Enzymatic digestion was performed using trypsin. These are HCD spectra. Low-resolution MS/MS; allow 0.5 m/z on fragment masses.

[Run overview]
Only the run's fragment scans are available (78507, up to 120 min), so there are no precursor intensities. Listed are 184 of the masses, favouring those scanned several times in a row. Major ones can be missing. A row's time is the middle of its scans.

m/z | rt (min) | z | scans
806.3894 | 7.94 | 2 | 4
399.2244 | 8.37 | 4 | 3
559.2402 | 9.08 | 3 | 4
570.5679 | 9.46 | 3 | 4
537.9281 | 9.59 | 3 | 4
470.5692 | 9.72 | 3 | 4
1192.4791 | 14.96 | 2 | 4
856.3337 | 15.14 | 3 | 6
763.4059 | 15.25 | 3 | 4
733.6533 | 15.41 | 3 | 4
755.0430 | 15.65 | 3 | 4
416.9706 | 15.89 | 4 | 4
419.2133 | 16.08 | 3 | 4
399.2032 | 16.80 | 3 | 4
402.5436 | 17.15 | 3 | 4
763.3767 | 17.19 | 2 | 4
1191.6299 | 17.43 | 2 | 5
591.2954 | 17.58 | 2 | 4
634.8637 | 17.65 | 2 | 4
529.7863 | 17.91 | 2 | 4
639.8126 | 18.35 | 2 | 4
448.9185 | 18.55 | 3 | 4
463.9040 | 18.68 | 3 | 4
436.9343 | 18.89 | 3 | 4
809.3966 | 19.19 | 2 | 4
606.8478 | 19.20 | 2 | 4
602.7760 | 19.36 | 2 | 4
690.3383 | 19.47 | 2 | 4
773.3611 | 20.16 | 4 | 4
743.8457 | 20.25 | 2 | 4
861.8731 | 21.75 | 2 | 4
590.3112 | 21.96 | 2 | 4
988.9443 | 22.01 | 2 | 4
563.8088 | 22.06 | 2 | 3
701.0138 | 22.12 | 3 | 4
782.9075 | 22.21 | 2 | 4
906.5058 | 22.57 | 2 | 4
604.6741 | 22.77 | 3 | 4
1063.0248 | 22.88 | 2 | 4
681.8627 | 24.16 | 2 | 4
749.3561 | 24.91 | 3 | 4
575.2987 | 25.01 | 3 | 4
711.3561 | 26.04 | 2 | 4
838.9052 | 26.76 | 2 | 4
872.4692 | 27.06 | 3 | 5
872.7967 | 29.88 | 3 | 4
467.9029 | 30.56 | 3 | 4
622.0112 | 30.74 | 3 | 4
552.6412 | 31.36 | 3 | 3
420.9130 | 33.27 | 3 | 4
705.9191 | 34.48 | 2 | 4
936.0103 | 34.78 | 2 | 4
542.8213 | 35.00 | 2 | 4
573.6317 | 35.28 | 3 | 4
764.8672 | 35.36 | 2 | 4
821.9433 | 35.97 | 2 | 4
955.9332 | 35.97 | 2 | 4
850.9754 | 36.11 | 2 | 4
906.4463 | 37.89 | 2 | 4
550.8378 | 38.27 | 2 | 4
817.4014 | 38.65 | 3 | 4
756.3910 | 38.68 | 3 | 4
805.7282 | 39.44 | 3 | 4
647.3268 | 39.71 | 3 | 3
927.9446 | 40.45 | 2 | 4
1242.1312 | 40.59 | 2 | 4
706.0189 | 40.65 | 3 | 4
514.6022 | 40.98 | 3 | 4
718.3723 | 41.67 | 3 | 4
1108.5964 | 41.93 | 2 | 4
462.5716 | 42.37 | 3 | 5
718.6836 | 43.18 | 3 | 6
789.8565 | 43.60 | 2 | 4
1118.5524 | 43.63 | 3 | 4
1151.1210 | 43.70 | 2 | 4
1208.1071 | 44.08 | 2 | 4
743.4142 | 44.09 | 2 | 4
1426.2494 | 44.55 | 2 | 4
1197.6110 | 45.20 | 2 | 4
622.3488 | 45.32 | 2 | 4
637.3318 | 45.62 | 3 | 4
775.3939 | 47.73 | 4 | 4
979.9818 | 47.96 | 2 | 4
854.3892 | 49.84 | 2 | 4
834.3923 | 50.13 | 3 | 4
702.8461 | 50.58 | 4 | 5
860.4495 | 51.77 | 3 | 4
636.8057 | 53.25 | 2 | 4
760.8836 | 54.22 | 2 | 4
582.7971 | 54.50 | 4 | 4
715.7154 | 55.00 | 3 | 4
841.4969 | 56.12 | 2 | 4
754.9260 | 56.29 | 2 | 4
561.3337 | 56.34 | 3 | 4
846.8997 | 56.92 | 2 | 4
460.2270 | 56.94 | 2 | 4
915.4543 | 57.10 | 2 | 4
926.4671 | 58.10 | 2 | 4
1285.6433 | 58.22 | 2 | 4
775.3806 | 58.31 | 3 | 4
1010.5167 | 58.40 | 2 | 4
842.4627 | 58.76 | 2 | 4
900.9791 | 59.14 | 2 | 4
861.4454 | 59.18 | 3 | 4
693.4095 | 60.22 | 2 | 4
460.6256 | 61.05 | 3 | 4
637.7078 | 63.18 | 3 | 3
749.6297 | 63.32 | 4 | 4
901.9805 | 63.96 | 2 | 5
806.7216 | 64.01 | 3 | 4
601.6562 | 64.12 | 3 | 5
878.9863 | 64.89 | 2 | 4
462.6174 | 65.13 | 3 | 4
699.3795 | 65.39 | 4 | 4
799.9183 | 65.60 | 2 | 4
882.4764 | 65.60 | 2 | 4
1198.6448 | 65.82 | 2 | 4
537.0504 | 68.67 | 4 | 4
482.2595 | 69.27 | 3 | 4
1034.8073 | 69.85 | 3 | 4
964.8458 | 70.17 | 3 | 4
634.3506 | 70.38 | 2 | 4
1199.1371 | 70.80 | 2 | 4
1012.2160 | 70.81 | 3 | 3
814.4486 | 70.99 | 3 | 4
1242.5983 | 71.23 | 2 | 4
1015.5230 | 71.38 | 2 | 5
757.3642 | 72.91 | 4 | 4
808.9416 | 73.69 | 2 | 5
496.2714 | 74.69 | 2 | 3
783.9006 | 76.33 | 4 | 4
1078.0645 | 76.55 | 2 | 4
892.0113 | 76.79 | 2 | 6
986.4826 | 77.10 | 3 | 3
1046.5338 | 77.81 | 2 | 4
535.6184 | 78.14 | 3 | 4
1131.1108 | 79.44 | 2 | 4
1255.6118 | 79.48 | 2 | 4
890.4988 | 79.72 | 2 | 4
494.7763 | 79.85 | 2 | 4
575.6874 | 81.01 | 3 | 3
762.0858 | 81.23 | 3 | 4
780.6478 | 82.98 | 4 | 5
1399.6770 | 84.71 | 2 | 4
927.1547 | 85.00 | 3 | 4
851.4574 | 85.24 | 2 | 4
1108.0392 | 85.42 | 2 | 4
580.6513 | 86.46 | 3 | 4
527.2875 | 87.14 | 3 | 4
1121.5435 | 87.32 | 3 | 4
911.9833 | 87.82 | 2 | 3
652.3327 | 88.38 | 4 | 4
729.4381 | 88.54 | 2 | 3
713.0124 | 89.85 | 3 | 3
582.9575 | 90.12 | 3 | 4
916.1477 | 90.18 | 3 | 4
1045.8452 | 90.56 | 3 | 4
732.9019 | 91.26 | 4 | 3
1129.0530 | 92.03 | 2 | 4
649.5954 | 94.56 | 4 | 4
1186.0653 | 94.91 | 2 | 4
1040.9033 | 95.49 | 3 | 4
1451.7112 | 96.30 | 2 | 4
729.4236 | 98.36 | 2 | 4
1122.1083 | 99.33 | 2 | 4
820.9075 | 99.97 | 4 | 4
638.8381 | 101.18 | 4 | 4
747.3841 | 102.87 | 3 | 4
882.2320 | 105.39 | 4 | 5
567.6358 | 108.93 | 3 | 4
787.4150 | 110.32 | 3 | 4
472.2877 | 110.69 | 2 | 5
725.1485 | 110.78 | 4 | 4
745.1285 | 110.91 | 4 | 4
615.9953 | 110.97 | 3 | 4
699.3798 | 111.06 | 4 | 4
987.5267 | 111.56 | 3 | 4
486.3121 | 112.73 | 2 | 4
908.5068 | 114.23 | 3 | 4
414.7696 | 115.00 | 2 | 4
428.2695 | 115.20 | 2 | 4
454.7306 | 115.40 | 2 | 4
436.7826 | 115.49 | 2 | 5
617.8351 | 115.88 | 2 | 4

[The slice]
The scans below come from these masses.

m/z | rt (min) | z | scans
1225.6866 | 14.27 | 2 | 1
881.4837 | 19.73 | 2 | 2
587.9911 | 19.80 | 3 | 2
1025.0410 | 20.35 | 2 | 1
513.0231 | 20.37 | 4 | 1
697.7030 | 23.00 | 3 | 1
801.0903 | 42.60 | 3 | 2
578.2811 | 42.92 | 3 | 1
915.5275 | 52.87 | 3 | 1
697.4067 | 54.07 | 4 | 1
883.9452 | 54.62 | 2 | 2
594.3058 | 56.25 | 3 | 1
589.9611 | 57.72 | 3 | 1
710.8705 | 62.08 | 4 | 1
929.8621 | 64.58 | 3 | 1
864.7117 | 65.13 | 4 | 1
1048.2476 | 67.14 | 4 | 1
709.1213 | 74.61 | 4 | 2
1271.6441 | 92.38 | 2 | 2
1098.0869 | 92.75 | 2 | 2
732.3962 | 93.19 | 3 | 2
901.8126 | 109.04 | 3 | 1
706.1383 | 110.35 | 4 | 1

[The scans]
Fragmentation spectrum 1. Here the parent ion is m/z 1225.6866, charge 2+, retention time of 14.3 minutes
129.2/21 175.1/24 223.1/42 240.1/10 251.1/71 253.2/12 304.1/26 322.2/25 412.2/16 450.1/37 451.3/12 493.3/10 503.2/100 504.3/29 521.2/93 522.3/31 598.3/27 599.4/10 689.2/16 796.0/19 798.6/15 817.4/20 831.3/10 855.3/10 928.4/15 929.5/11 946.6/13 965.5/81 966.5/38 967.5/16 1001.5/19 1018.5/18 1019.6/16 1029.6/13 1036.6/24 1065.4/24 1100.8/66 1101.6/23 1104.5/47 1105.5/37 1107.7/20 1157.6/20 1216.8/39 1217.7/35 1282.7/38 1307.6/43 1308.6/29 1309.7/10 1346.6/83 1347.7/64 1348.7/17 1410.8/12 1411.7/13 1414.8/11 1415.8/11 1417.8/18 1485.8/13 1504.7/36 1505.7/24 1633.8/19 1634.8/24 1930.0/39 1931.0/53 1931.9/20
Ions assigned:
175.1: y1 +R
598.3: y6
965.5: y10
1036.6: y11 +A
1107.7: y12 +A
1346.6: y15 +PAA
1417.8: y16 +A
1504.7: y17 +S
1633.8: y18 +E
1930.0: y21 +PAK
1001.5: y22++ +A
1100.8: y24++ +AK
1157.6: y25++ +L
251.1: b2 +HL
322.2: b3 +A
450.1: b4 +K
521.2: b5 +A
689.2: b7 +PA
817.4: b8 +K
946.6: b9 +E
1104.5: b11 +SA
1414.8: b15
1485.8: b16 +A
412.2: y4-H2O
1018.5: y11-H2O
304.1: b3-H2O
503.2: b5-H2O
928.4: b9-H2O
223.1: a2
493.3: a5
1216.8: prec-H2O++
451.3: b4 isotope
522.3: b5 isotope
599.4: y6 isotope
966.5: y10 isotope
1105.5: b11 isotope
1347.7: y15 isotope
1415.8: b15 isotope
1505.7: y17 isotope
1931.0: y21 isotope
Putative IDs:
1. HLAKAPAKESAPAAAAPAAQPALAAR	99%

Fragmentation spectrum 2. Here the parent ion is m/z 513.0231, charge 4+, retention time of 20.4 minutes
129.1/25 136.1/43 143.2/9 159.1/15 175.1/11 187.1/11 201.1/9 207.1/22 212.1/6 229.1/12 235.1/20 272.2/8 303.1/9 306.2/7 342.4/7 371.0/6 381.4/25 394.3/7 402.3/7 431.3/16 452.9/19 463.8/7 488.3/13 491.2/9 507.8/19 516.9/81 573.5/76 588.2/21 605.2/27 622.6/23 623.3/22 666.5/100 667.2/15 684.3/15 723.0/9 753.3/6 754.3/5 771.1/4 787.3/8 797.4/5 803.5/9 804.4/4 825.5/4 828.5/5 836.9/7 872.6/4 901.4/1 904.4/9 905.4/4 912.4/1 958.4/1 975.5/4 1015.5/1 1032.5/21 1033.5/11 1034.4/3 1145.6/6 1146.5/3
Ions assigned:
175.1: y1 +R
303.1: y2 +Q
431.3: y3 +K
803.5: y6 +KED
402.3: y6++
975.5: y8 +AT
488.3: y8++
1032.5: y9 +G
516.9: y9++
666.5: y12++ +SVI
723.0: y13++ +L
836.9: y15++ +NN
872.6: y16++ +A
235.1: b2 +YA
306.2: b3 +A
491.2: b5 +AN
605.2: b6 +N
588.2: b6-NH3
787.3: b8-H2O
207.1: a2
452.9: b9++ or y7++
573.5: y10++ or b12++
623.3: y11++ or y18-H2O+++
904.4: b9 or y7
136.1: Y immonium
804.4: y6 isotope
1033.5: y9 isotope
Putative IDs:
1. YAAANNLSVIGATKEDKQR	99%

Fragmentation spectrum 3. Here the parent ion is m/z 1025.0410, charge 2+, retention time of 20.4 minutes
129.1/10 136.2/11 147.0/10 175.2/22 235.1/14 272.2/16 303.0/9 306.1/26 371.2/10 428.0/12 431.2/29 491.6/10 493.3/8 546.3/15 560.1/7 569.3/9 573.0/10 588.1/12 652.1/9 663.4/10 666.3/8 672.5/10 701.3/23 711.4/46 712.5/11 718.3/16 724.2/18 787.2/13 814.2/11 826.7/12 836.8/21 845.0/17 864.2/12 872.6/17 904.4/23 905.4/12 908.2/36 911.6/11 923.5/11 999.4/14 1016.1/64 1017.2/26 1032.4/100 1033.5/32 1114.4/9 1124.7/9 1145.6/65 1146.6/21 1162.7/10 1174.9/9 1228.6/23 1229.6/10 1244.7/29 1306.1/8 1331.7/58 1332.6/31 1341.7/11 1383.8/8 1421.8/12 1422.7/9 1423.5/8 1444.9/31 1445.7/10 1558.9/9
Same neutral mass as scan 2, in a different charge state and at about the same time. Recurring here: that scan's b2, b3, y1, y2, y3, y9, y12++ and y16++.
Ions assigned:
175.2: y1 +R
303.0: y2 +Q
431.2: y3 +K
546.3: y4 +D
1032.4: y9
1145.6: y10 +I
1244.7: y11 +V
1331.7: y12 +S
666.3: y12++
1444.9: y13 +L
1558.9: y14 +N
872.6: y16++ +AN
908.2: y17++ +A
235.1: b2 +YA
306.1: b3 +A
718.3: b7
701.3: b7-NH3
999.4: b10-H2O
1228.6: b13-H2O
904.4: b9 or y7
1016.1: prec-H2O++
1033.5: y9 isotope
1146.6: y10 isotope
1332.6: y12 isotope
Putative IDs:
1. YAAANNLSVIGATKEDKQR	99%

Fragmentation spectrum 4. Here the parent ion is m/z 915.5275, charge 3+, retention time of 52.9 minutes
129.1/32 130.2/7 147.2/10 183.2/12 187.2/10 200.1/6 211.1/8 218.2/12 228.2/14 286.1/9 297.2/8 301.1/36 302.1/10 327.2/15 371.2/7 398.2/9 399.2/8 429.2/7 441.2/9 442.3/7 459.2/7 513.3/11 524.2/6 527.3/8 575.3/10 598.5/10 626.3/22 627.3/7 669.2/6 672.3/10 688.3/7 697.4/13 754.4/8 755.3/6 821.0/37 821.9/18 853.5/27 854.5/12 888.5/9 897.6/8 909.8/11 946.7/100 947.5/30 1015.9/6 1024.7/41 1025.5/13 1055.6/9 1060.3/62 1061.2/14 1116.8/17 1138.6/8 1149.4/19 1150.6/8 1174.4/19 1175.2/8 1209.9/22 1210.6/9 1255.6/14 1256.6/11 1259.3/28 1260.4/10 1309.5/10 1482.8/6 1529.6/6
Ions assigned:
147.2: y1 +K
218.2: y2 +A
672.3: y6
1055.6: y9 +VRK
1255.6: y11 +AE
1482.8: y13 +NI
946.7: y17++
1024.7: y19++ +GV
1060.3: y20++ +A
1116.8: y21++ +I
1174.4: y22++ +D
1209.9: y23++ +A
1259.3: y24++ +V
228.2: b2 +KV
327.2: b3 +V
398.2: b4 +A
513.3: b5 +D
626.3: b6 +I
697.4: b7 +A
754.4: b8 +G
853.5: b9 +V
129.1: y1-H2O
429.2: y4-NH3
211.1: b2-NH3
575.3: y5 or b12++
909.8: prec-H2O+++
627.3: b6 isotope
854.5: b9 isotope
1256.6: y11 isotope
Putative IDs:
1. KVVADIAGVPAQINIAEVRKPELDAK	99%

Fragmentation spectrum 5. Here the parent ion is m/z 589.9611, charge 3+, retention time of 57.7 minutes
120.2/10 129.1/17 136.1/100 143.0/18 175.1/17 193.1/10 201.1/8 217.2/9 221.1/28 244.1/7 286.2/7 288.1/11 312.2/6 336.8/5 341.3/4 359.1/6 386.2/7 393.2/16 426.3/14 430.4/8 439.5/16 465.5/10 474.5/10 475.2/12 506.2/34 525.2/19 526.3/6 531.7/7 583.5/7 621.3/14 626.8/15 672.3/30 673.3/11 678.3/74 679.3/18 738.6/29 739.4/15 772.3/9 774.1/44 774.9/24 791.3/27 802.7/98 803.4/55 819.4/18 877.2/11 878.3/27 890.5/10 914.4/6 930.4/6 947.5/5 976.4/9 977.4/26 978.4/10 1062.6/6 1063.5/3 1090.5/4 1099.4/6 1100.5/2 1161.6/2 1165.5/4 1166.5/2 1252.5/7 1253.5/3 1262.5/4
Ions assigned:
175.1: y1 +R
393.2: y3 +MS
506.2: y4 +L
621.3: y5 +D
678.3: y6 +G
791.3: y7 +L
890.5: y8 +V
739.4: y13++
774.1: y14++ +A
802.7: y15++ +G
221.1: b2 +YG
878.3: b8
439.5: b8++
977.4: b9 +V
1090.5: b10 +L
1262.5: b12 +GD
244.1: y2-H2O
193.1: a2
136.1: Y immonium
679.3: y6 isotope
978.4: b9 isotope
Putative IDs:
1. YGASVRQ[Deamidated]DVLGDLMSR	90%

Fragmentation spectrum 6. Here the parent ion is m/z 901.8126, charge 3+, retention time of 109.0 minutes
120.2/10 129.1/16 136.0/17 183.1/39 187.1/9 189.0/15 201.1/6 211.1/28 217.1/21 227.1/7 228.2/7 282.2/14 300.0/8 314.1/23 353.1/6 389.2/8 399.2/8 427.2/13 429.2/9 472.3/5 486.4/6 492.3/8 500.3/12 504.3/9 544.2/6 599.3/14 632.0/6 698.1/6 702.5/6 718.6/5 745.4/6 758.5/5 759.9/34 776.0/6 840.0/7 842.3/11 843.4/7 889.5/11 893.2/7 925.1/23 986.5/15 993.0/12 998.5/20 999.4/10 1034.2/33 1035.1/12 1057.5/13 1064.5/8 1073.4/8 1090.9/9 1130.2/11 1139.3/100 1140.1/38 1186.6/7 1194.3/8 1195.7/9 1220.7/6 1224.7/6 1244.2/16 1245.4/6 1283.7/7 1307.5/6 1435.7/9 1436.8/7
Ions assigned:
389.2: y3 +ELK
504.3: y4 +D
745.4: y6 +LK
986.5: y9 +GAI
1057.5: y10 +A
1220.7: y11 +Y
1435.7: y14 +GAS
718.6: y14++
776.0: y15++ +D
840.0: y16++ +Q
889.5: y17++ +V
925.1: y18++ +A
998.5: y19++ +F
1034.2: y20++ +A
1090.9: y21++ +L
1139.3: y22++ +P
759.9: y22+++
1195.7: y23++ +L
1244.2: y24++ +P
217.1: b2 +SE
314.1: b3 +P
427.2: b4 +L
129.1: y1-H2O
486.4: y4-H2O
1130.2: y22-H2O++
1186.6: y23-H2O++
189.0: a2
399.2: a4
120.2: F immonium
136.0: Y immonium
1436.8: y14 isotope
Putative IDs:
1. SEPLPLAFAVQDGASYAGAILKDELK	99%

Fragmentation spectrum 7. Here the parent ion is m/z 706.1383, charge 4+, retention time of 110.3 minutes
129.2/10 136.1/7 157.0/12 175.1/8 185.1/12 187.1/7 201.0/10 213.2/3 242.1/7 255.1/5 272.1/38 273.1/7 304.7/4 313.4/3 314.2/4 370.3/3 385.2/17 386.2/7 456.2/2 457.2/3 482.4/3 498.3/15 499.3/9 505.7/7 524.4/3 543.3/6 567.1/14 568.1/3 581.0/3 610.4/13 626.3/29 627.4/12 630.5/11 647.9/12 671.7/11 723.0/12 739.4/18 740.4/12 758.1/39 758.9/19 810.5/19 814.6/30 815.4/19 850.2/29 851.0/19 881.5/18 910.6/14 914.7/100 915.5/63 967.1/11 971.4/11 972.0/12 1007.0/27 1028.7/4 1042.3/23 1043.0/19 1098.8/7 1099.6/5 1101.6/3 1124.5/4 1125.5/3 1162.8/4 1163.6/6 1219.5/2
Ions assigned: nothing assigned
Putative IDs: no confident match

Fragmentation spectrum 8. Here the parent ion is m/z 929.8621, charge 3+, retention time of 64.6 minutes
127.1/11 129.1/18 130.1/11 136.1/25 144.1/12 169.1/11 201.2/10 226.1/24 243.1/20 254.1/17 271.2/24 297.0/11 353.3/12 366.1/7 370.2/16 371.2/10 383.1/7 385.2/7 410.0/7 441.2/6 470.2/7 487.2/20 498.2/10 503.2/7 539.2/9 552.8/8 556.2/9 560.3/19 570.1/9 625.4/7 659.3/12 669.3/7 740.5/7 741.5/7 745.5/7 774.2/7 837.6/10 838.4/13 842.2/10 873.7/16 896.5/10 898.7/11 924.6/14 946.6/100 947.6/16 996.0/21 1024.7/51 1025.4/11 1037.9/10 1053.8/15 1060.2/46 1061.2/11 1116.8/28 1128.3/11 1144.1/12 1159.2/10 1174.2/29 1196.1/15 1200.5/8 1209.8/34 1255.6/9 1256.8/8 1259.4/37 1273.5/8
Ions assigned:
1255.6: y11
946.6: y17++
996.0: y18++ +V
1024.7: y19++ +G
1060.2: y20++ +A
1116.8: y21++ +I
1174.2: y22++ +D
1209.8: y23++ +A
1259.4: y24++ +V
271.2: b2 +K[Carbamyl]V
136.1: b2++
370.2: b3 +V
441.2: b4 +A
556.2: b5 +D
669.3: b6 +I
740.5: b7 +A
896.5: b9 +GV
129.1: y1-H2O
201.2: y2-NH3
254.1: b2-NH3
353.3: b3-NH3
144.1: a1
243.1: a2
Putative IDs:
1. K[Carbamyl]VVADIAGVPAQINIAEVRKPELDAK	40%

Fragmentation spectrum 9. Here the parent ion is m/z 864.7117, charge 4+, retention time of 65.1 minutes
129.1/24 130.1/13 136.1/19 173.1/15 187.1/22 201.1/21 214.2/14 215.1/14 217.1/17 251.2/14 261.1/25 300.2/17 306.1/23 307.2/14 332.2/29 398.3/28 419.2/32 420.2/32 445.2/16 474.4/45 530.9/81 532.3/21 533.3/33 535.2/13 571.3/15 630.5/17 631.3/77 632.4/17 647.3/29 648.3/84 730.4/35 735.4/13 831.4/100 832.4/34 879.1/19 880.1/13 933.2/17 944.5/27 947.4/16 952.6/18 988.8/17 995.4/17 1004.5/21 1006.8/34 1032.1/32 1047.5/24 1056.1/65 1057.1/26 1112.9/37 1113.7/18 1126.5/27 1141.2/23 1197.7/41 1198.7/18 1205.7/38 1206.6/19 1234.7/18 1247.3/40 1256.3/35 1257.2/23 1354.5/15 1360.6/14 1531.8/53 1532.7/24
Ions assigned:
261.1: y2 +NK
332.2: y3 +A
445.2: y4 +L
631.3: y6 +GE
730.4: y7 +V
831.4: y8 +T
944.5: y9 +I
1197.7: y23++
173.1: b4++
1006.8: b19++
1056.1: b20++ +V
1112.9: b21++ +I
1141.2: b22++ +G
1205.7: b23++ +E
1256.3: b24++ +T
1004.5: b29+++
129.1: y1-H2O
1247.3: b24-H2O++
933.2: y26+++ or b9
1047.5: b20-NH3++ or b20-H2O++
632.4: y6 isotope
832.4: y8 isotope
Putative IDs:
1. GSSLQQGFQKPAQAVNRDVVIGETITVGELANK with an M+1 precursor	90%

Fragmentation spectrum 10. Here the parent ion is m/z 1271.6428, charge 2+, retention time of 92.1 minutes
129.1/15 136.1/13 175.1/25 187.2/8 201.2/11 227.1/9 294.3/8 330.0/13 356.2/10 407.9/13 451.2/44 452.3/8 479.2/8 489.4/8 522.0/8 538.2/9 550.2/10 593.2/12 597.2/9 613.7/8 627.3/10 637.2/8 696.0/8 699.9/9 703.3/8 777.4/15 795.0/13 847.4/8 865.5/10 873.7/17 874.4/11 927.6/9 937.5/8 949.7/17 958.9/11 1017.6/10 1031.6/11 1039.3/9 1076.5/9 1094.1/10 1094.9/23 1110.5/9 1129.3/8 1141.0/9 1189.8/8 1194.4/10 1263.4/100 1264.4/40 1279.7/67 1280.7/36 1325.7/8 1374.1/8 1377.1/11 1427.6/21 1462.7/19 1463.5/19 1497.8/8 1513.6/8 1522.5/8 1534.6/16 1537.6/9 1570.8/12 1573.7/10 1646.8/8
Ions assigned:
175.1: y1 +R
451.2: y3 +YL
1094.1: y18++
227.1: b2 +IL
356.2: b3 +E
1279.7: b11
1513.6: b13 +FS
1570.8: b14 +G
1573.7: y13-NH3
136.1: Y immonium
452.3: y3 isotope
1280.7: b11 isotope
Putative IDs:
1. ILEITPERVIDFSGNYEDYLR	90%

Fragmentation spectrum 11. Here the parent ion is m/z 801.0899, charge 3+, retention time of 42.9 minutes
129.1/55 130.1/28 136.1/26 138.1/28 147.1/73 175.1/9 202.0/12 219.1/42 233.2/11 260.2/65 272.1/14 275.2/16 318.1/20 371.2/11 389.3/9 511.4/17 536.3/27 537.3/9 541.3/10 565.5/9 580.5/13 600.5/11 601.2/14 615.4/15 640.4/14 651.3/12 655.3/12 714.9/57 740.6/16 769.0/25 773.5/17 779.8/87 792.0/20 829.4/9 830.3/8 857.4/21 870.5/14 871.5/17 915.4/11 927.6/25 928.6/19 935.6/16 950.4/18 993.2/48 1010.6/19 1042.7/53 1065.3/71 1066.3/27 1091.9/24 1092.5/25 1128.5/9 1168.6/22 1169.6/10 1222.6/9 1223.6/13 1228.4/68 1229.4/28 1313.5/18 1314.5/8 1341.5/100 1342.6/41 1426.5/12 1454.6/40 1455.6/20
Ions assigned:
147.1: y1 +K
275.2: y2 +K
138.1: y2++
857.4: y8
655.3: y12++
871.5: y15++ +FRE
935.6: y16++ +Q
993.2: y17++ +D
1042.7: y18++ +V
219.1: b2 +AM[Oxidation]
318.1: b3 +V
1092.5: b9
615.4: b10++ +H
829.4: b14++
1128.5: b20++
129.1: y1-H2O
927.6: b16-H2O++
Putative IDs:
1. AM[Oxidation]VVDQFREHEGEIITGVVKK	99%

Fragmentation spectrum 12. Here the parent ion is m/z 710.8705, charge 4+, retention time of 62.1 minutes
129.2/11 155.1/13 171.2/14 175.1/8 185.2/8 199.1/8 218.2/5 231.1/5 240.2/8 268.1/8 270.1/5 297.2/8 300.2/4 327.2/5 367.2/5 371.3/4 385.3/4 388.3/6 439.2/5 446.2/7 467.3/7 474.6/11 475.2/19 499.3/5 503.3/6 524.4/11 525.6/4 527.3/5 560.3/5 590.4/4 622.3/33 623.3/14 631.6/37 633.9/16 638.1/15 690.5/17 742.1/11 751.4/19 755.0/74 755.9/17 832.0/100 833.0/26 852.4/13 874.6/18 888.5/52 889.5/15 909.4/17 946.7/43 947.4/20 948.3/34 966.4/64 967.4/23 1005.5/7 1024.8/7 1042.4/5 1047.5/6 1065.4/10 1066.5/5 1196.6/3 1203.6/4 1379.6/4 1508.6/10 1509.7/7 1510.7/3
Ions assigned:
175.1: y1 +R
388.3: y3 +NV
475.2: y4 +S
622.3: y5 +F
751.4: y6 +E
852.4: y7 +T
909.4: y8 +G
966.4: y9 +G
1065.4: y10 +V
467.3: b4
633.9: b12++
1379.6: b13 +I
690.5: b13++
1508.6: b14 +E
755.0: b14++
832.0: b16++ +PG
888.5: b17++ +L
371.3: y3-NH3
1047.5: y10-H2O
199.1: b2-H2O
439.2: a4
623.3: y5 isotope
967.4: y9 isotope
1066.5: y10 isotope
1509.7: b14 isotope
Putative IDs:
1. TDLHGTAVRVTDIEPGLVGGTEFSNVR	99%

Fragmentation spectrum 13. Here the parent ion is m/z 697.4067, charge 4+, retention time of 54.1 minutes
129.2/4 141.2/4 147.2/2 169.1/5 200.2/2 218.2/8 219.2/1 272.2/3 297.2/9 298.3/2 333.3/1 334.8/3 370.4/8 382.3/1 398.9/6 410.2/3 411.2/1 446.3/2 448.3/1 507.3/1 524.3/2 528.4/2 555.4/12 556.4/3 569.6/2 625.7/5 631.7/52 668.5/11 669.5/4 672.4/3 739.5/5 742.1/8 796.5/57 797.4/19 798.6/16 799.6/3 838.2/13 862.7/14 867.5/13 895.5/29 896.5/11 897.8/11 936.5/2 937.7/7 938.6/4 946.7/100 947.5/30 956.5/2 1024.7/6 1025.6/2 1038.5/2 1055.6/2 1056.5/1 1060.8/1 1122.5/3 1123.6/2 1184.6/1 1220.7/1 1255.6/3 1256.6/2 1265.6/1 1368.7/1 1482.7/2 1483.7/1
Against scan 4, this peptide measures about 42.04 Da heavier. Shared peaks include scan 4's y1, y2, y6, y11, y17++ and y19++. Moved by the same mass: that scan's b5 to 555.4, b6 to 668.5, b7 to 739.5, b8 to 796.5, b9 to 895.5.
Ions assigned:
147.2: y1 +K
218.2: y2 +A
672.4: y6
528.4: y9++ +VRK
1255.6: y11 +AE
742.1: y13++ +NI
862.7: y15++ +QI
897.8: y16++ +A
946.7: y17++ +P
631.7: y17+++
1024.7: y19++ +GV
555.4: b5
668.5: b6 +I
334.8: b6++
739.5: b7 +A
370.4: b7++
796.5: b8 +G
398.9: b8++
895.5: b9 +V
129.2: y1-H2O
200.2: y2-H2O
937.7: y17-H2O++
556.4: b5 isotope
669.5: b6 isotope
797.4: b8 isotope
896.5: b9 isotope
1256.6: y11 isotope
Putative IDs:
1. K[Trimethyl]VVADIAGVPAQINIAEVRKPELDAK	70%

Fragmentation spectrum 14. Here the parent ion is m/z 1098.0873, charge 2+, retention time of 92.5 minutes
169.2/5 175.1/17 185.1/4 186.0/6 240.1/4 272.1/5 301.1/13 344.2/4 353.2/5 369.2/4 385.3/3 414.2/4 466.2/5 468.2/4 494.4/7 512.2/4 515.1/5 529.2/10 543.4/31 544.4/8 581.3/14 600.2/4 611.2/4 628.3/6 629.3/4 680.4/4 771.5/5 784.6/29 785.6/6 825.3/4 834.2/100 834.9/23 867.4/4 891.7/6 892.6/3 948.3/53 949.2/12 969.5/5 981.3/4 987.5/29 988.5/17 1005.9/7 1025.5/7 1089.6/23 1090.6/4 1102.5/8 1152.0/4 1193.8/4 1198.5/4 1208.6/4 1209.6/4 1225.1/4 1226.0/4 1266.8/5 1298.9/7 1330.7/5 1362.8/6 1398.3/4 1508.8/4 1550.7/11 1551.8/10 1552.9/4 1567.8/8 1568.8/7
Ions assigned:
175.1: y1 +R
543.4: y4 +VLR
771.5: y6 +ID
987.5: y8 +SE
1102.5: y9 +D
1567.8: y14
784.6: y14++
834.2: y15++ +V
948.3: y17++ +ID
186.0: b2 +AN
301.1: b3 +D
414.2: b4 +I
529.2: b5 +D
628.3: b6 +V
867.4: b9 +PAA
1208.6: b12 +LID
969.5: y8-H2O
1550.7: y14-NH3
512.2: b5-NH3
611.2: b6-NH3
600.2: a6
544.4: y4 isotope
988.5: y8 isotope
1209.6: b12 isotope
1551.8: y14-NH3 isotope
1568.8: y14 isotope
Putative IDs:
1. ANDIDVPAALIDSEIDVLRR	99%

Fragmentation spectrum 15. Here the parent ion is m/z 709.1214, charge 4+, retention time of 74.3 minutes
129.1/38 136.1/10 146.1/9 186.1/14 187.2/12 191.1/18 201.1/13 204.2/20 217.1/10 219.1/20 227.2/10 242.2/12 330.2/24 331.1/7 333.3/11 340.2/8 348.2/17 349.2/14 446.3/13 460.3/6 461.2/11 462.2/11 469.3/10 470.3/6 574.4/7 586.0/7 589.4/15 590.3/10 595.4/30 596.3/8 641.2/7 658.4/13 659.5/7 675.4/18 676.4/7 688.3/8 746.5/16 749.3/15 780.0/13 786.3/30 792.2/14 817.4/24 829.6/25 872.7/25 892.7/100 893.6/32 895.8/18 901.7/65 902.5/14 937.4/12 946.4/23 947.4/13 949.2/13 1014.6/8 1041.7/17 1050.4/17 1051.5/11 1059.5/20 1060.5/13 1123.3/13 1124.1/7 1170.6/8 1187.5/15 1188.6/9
Ions assigned:
204.2: y2 +GK
333.3: y3 +E
446.3: y4 +L
675.4: y6 +TQ
746.5: y7 +A
817.4: y8 +A
946.4: y9 +E
1059.5: y10 +L
892.7: y16++
595.4: y16+++
949.2: y17++ +I
1041.7: y19++ +GK
1123.3: y20++ +Y
749.3: y20+++
829.6: y22+++ +LQ
872.7: y23+++ +E
901.7: y24+++ +S
219.1: b2 +MS
348.2: b3 +E
461.2: b4 +L
589.4: b5 +Q
937.4: b8 +YGK
469.3: b8++
1050.4: b9 +I
129.1: y1-H2O
186.1: y2-H2O
1170.6: y11-NH3
201.1: b2-H2O
330.2: b3-H2O
191.1: a2
658.4: y12++ or y6-NH3
1187.5: y11 or y21++
136.1: Y immonium
676.4: y6 isotope
947.4: y9 isotope
1051.5: b9 isotope
1060.5: y10 isotope
Putative IDs:
1. MSELQYGKIPELEKQLEAATQLEGK	99%

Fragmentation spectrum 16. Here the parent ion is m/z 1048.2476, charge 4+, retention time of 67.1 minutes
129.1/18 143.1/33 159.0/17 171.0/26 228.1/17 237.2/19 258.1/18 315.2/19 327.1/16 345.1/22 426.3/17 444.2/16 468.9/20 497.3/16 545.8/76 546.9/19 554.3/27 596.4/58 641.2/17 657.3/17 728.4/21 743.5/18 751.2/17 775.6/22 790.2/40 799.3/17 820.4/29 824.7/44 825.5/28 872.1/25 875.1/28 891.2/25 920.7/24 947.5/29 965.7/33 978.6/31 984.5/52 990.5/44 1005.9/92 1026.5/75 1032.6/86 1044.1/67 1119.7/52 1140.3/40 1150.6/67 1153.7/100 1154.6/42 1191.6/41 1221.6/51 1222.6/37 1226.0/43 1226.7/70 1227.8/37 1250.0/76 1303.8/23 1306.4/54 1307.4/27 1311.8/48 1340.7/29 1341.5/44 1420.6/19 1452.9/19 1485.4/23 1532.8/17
Ions assigned:
657.3: y5
728.4: y6 +A
799.3: y7 +A
468.9: y8++ +H
1191.6: y11 +TPG
596.4: y11++
1306.4: y12 +D
891.2: y16++
1485.4: y27++
1150.6: y31+++
1226.0: y34+++ +GGI
1250.0: y35+++ +A
1311.8: y37+++ +GE
1340.7: y38+++ +S
171.0: b2 +VA
258.1: b3 +S
315.2: b4 +G
444.2: b5 +E
875.1: b18++
1140.3: b23++
1532.8: y28-H2O++
426.3: b5-H2O
554.3: b7-H2O
1303.8: b26-H2O++
143.1: a2
497.3: b6-H2O or y9++
1221.6: b13 or y22++
1307.4: y12 isotope
Putative IDs:
1. VASGEAGGITQHIGAYHVETENGMITFLDTPGHAAFTSM[Oxidation]R	99%

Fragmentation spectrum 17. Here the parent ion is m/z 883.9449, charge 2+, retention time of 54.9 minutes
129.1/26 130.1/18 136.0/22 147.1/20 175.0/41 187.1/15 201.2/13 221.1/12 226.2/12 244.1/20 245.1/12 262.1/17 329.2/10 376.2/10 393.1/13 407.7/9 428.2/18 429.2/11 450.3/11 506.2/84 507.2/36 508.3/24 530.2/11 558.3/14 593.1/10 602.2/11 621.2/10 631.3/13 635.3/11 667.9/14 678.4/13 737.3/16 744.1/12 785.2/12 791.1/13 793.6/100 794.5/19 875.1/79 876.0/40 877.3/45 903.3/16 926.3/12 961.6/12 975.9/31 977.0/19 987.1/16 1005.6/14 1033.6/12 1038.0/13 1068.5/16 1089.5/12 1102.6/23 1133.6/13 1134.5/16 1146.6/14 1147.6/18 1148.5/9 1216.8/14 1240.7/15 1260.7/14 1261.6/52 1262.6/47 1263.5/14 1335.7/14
Against scan 5, the neutral mass is about 0.99 Da lighter. Recurring here: that scan's b2, y1, y3, y4, y5 and y6.
Ions assigned:
175.0: y1 +R
262.1: y2 +S
393.1: y3 +M
506.2: y4 +L
621.2: y5 +D
678.4: y6 +G
1005.6: y9 +DVL
1133.6: y10 +Q
221.1: b2 +YG
877.3: b8
1089.5: b10 +VL
1146.6: b11 +G
1261.6: b12 +D
244.1: y2-H2O
376.2: y3-NH3
450.3: a5
875.1: prec-H2O++
507.2: y4 isotope
1262.6: b12 isotope
Putative IDs:
1. YGASVRQDVLGDLMSR	99%

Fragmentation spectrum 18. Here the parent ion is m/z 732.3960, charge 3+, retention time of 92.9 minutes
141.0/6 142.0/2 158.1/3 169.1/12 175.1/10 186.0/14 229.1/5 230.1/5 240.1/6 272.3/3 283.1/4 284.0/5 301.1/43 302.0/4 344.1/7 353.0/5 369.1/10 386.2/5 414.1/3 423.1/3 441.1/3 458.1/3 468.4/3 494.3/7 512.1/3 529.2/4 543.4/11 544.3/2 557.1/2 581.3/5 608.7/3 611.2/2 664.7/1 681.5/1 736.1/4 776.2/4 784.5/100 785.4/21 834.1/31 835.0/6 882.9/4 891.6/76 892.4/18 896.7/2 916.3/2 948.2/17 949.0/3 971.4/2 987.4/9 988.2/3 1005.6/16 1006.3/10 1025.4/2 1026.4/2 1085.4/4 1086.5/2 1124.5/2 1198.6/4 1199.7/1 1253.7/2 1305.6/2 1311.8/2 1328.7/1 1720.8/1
Same neutral mass as scan 14, at another charge and at about the same time. Shared peaks include that scan's b4, b5, y1, y4, y8, y14++, y15++ and y17++.
Ions assigned:
175.1: y1 +R
543.4: y4 +VLR
272.3: y4++
987.4: y8
494.3: y8++
1328.7: y11 +LID
736.1: y13++ +AA
784.5: y14++ +P
834.1: y15++ +V
891.6: y16++ +D
948.2: y17++ +I
1005.6: y18++ +D
186.0: b2 +AN
301.1: b3 +D
414.1: b4 +I
529.2: b5 +D
1085.4: y9-NH3
1198.6: y10-NH3
169.1: b2-NH3
283.1: b3-H2O
284.0: b3-NH3
512.1: b5-NH3
544.3: y4 isotope
1086.5: y9-NH3 isotope
1199.7: y10-NH3 isotope
Putative IDs:
1. ANDIDVPAALIDSEIDVLRR	99%

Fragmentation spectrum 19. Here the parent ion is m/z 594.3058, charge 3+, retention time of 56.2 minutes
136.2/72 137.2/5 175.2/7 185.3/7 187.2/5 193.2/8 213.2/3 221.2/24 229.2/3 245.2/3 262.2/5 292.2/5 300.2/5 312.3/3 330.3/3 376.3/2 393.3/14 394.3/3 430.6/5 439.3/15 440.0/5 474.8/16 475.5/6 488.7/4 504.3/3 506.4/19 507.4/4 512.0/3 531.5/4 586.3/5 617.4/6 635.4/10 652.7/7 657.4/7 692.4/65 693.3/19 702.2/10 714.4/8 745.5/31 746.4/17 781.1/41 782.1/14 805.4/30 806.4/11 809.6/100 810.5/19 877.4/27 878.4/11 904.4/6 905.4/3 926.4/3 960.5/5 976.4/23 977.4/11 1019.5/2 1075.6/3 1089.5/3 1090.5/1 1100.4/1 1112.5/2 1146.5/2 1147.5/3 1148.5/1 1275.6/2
Ions assigned: nothing assigned
Putative IDs: not identified

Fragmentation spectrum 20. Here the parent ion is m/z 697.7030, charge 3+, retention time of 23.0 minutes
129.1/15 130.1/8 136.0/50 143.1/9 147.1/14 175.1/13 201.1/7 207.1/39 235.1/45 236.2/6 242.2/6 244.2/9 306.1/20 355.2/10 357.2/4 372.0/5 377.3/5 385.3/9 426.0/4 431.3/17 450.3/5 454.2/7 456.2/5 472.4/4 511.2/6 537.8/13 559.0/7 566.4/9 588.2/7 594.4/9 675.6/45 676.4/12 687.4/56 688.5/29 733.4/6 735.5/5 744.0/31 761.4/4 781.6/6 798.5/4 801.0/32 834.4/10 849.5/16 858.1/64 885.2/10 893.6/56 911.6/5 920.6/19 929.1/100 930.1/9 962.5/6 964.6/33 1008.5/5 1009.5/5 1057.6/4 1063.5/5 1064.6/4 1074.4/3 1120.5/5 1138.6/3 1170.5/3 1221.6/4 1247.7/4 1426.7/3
Ions assigned:
175.1: y1 +R
431.3: y3 +KQ
594.4: y10++
687.4: y12++ +SV
744.0: y13++ +L
801.0: y14++ +N
858.1: y15++ +N
893.6: y16++ +A
929.1: y17++ +A
964.6: y18++ +A
235.1: b2 +YA
306.1: b3 +A
377.3: b4 +A
566.4: y15-H2O+++
588.2: b6-NH3
207.1: a2
537.8: y9++ or b11++
136.0: Y immonium
Putative IDs:
1. YAAANNLSVIGATK[Acetyl]EDKQR	40%

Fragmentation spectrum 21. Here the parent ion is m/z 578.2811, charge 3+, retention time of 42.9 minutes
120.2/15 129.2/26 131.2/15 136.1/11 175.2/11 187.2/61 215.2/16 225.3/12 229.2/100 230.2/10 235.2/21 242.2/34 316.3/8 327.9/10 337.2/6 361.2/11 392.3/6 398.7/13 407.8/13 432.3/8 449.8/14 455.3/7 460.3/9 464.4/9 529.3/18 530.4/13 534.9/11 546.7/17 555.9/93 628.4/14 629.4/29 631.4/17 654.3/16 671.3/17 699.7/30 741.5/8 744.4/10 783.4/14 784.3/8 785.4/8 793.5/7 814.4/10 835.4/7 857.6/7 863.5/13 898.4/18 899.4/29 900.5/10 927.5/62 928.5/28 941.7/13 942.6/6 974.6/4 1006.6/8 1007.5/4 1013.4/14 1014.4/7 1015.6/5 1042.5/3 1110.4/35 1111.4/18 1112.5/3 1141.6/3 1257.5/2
Ions assigned:
175.2: y1 +R
361.2: y3 +SV
460.3: y4 +V
654.3: y6 +GH
327.9: y6++
783.4: y7 +E
392.3: y7++
898.4: y8 +N[Deamidated]
449.8: y8++
1013.4: y9 +D
1110.4: y10 +P
555.9: y10++
1257.5: y11 +F
629.4: y11++
242.2: b2 +IQ
835.4: b7
628.4: b11-H2O++
136.1: Y immonium
784.3: y7 isotope
1014.4: y9 isotope
1111.4: y10 isotope
Putative IDs:
1. IQYAFPDN[Deamidated]EGHVSVR	98%

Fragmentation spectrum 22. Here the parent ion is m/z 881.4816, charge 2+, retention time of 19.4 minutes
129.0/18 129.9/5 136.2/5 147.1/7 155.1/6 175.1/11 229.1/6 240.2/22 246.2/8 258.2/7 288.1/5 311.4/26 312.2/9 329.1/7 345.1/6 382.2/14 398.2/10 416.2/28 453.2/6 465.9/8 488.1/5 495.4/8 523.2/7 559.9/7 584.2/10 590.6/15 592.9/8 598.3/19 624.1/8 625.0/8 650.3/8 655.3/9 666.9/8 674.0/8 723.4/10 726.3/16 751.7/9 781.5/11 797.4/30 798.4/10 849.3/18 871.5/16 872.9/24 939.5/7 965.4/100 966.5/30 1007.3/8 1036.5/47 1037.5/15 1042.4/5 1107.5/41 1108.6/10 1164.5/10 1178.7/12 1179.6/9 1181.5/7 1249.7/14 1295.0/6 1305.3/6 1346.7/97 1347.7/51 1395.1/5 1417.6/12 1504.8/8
Relative to scan 1, the neutral mass is about 688.41 Da lighter. The peaks in common include scan 1's y1, y6, y11, y12, y15 and y17. Moved by the same mass: that scan's b9 to 258.2 (b2 here), b11 to 416.2 (b4 here).
Ions assigned:
175.1: y1 +R
246.2: y2 +A
598.3: y6
1036.5: y11
1107.5: y12 +A
1178.7: y13 +A
1249.7: y14 +A
1346.7: y15 +P
674.0: y15++
1504.8: y17 +SA
258.2: b2 +KE
345.1: b3 +S
416.2: b4 +A
584.2: b6 +PA
655.3: b7 +A
1164.5: b13
666.9: b15++ +PA
723.4: b16++ +L
229.1: y2-NH3
240.2: b2-H2O
398.2: b4-H2O
726.3: b8 or y7
797.4: y8 or b9
965.4: y10 or b11
1037.5: y11 isotope
1108.6: y12 isotope
1179.6: y13 isotope
1347.7: y15 isotope
Putative IDs:
1. KESAPAAAAPAAQPALAAR	99%

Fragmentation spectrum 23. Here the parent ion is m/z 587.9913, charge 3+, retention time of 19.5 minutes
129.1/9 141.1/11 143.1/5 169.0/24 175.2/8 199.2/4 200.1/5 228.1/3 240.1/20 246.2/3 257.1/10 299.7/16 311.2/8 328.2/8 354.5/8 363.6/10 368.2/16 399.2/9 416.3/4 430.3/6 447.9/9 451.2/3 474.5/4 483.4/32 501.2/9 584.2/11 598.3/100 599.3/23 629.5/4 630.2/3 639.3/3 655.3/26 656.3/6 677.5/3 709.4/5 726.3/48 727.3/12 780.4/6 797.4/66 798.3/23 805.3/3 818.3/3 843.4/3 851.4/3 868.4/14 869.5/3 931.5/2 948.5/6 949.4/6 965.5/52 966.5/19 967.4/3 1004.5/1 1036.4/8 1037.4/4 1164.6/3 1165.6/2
Same neutral mass as scan 22, in a different charge state and at about the same time. Recurring here: scan 22's b4, b6, b7, b13, y1, y2 and y6.
Ions assigned:
175.2: y1 +R
246.2: y2 +A
430.3: y4 +LA
501.2: y5 +A
598.3: y6 +P
299.7: y6++
868.4: y9 +AAQ
416.3: b4
257.1: b5++ +P
584.2: b6 +A
655.3: b7 +A
447.9: b10++ +AAP
1164.6: b13 +AAQ
228.1: y2-H2O
851.4: y9-NH3
240.1: b2-H2O
363.6: b8++ or y7++
399.2: b9++ or y8++
483.4: y10++ or b11++
726.3: y7 or b8
797.4: y8 or b9
965.5: y10 or b11
1036.4: b12 or y11
599.3: y6 isotope
656.3: b7 isotope
869.5: y9 isotope
1165.6: b13 isotope
Putative IDs:
1. KESAPAAAAPAAQPALAAR	99%

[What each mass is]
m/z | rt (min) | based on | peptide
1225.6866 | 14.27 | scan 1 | HLAKAPAKESAPAAAAPAAQPALAAR
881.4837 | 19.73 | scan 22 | KESAPAAAAPAAQPALAAR
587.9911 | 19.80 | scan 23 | KESAPAAAAPAAQPALAAR
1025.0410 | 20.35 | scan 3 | YAAANNLSVIGATKEDKQR
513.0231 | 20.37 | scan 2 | YAAANNLSVIGATKEDKQR
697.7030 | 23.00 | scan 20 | YAAANNLSVIGATK[Acetyl]EDKQR (only a guess)
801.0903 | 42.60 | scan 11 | AM[Oxidation]VVDQFREHEGEIITGVVKK
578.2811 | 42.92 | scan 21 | IQYAFPDN[Deamidated]EGHVSVR
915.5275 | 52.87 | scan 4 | KVVADIAGVPAQINIAEVRKPELDAK
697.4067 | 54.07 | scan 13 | K[Trimethyl]VVADIAGVPAQINIAEVRKPELDAK (uncertain)
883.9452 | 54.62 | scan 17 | YGASVRQDVLGDLMSR
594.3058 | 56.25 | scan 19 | no label
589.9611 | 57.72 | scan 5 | YGASVRQ[Deamidated]DVLGDLMSR
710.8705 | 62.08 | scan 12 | TDLHGTAVRVTDIEPGLVGGTEFSNVR
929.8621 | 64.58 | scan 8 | K[Carbamyl]VVADIAGVPAQINIAEVRKPELDAK (only a guess)
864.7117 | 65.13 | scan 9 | GSSLQQGFQKPAQAVNRDVVIGETITVGELANK with an M+1 precursor
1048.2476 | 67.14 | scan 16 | VASGEAGGITQHIGAYHVETENGMITFLDTPGHAAFTSM[Oxidation]R
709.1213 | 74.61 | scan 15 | MSELQYGKIPELEKQLEAATQLEGK
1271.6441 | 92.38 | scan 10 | ILEITPERVIDFSGNYEDYLR
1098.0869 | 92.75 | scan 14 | ANDIDVPAALIDSEIDVLRR
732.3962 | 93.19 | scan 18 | ANDIDVPAALIDSEIDVLRR
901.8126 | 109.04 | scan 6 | SEPLPLAFAVQDGASYAGAILKDELK
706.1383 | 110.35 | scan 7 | no label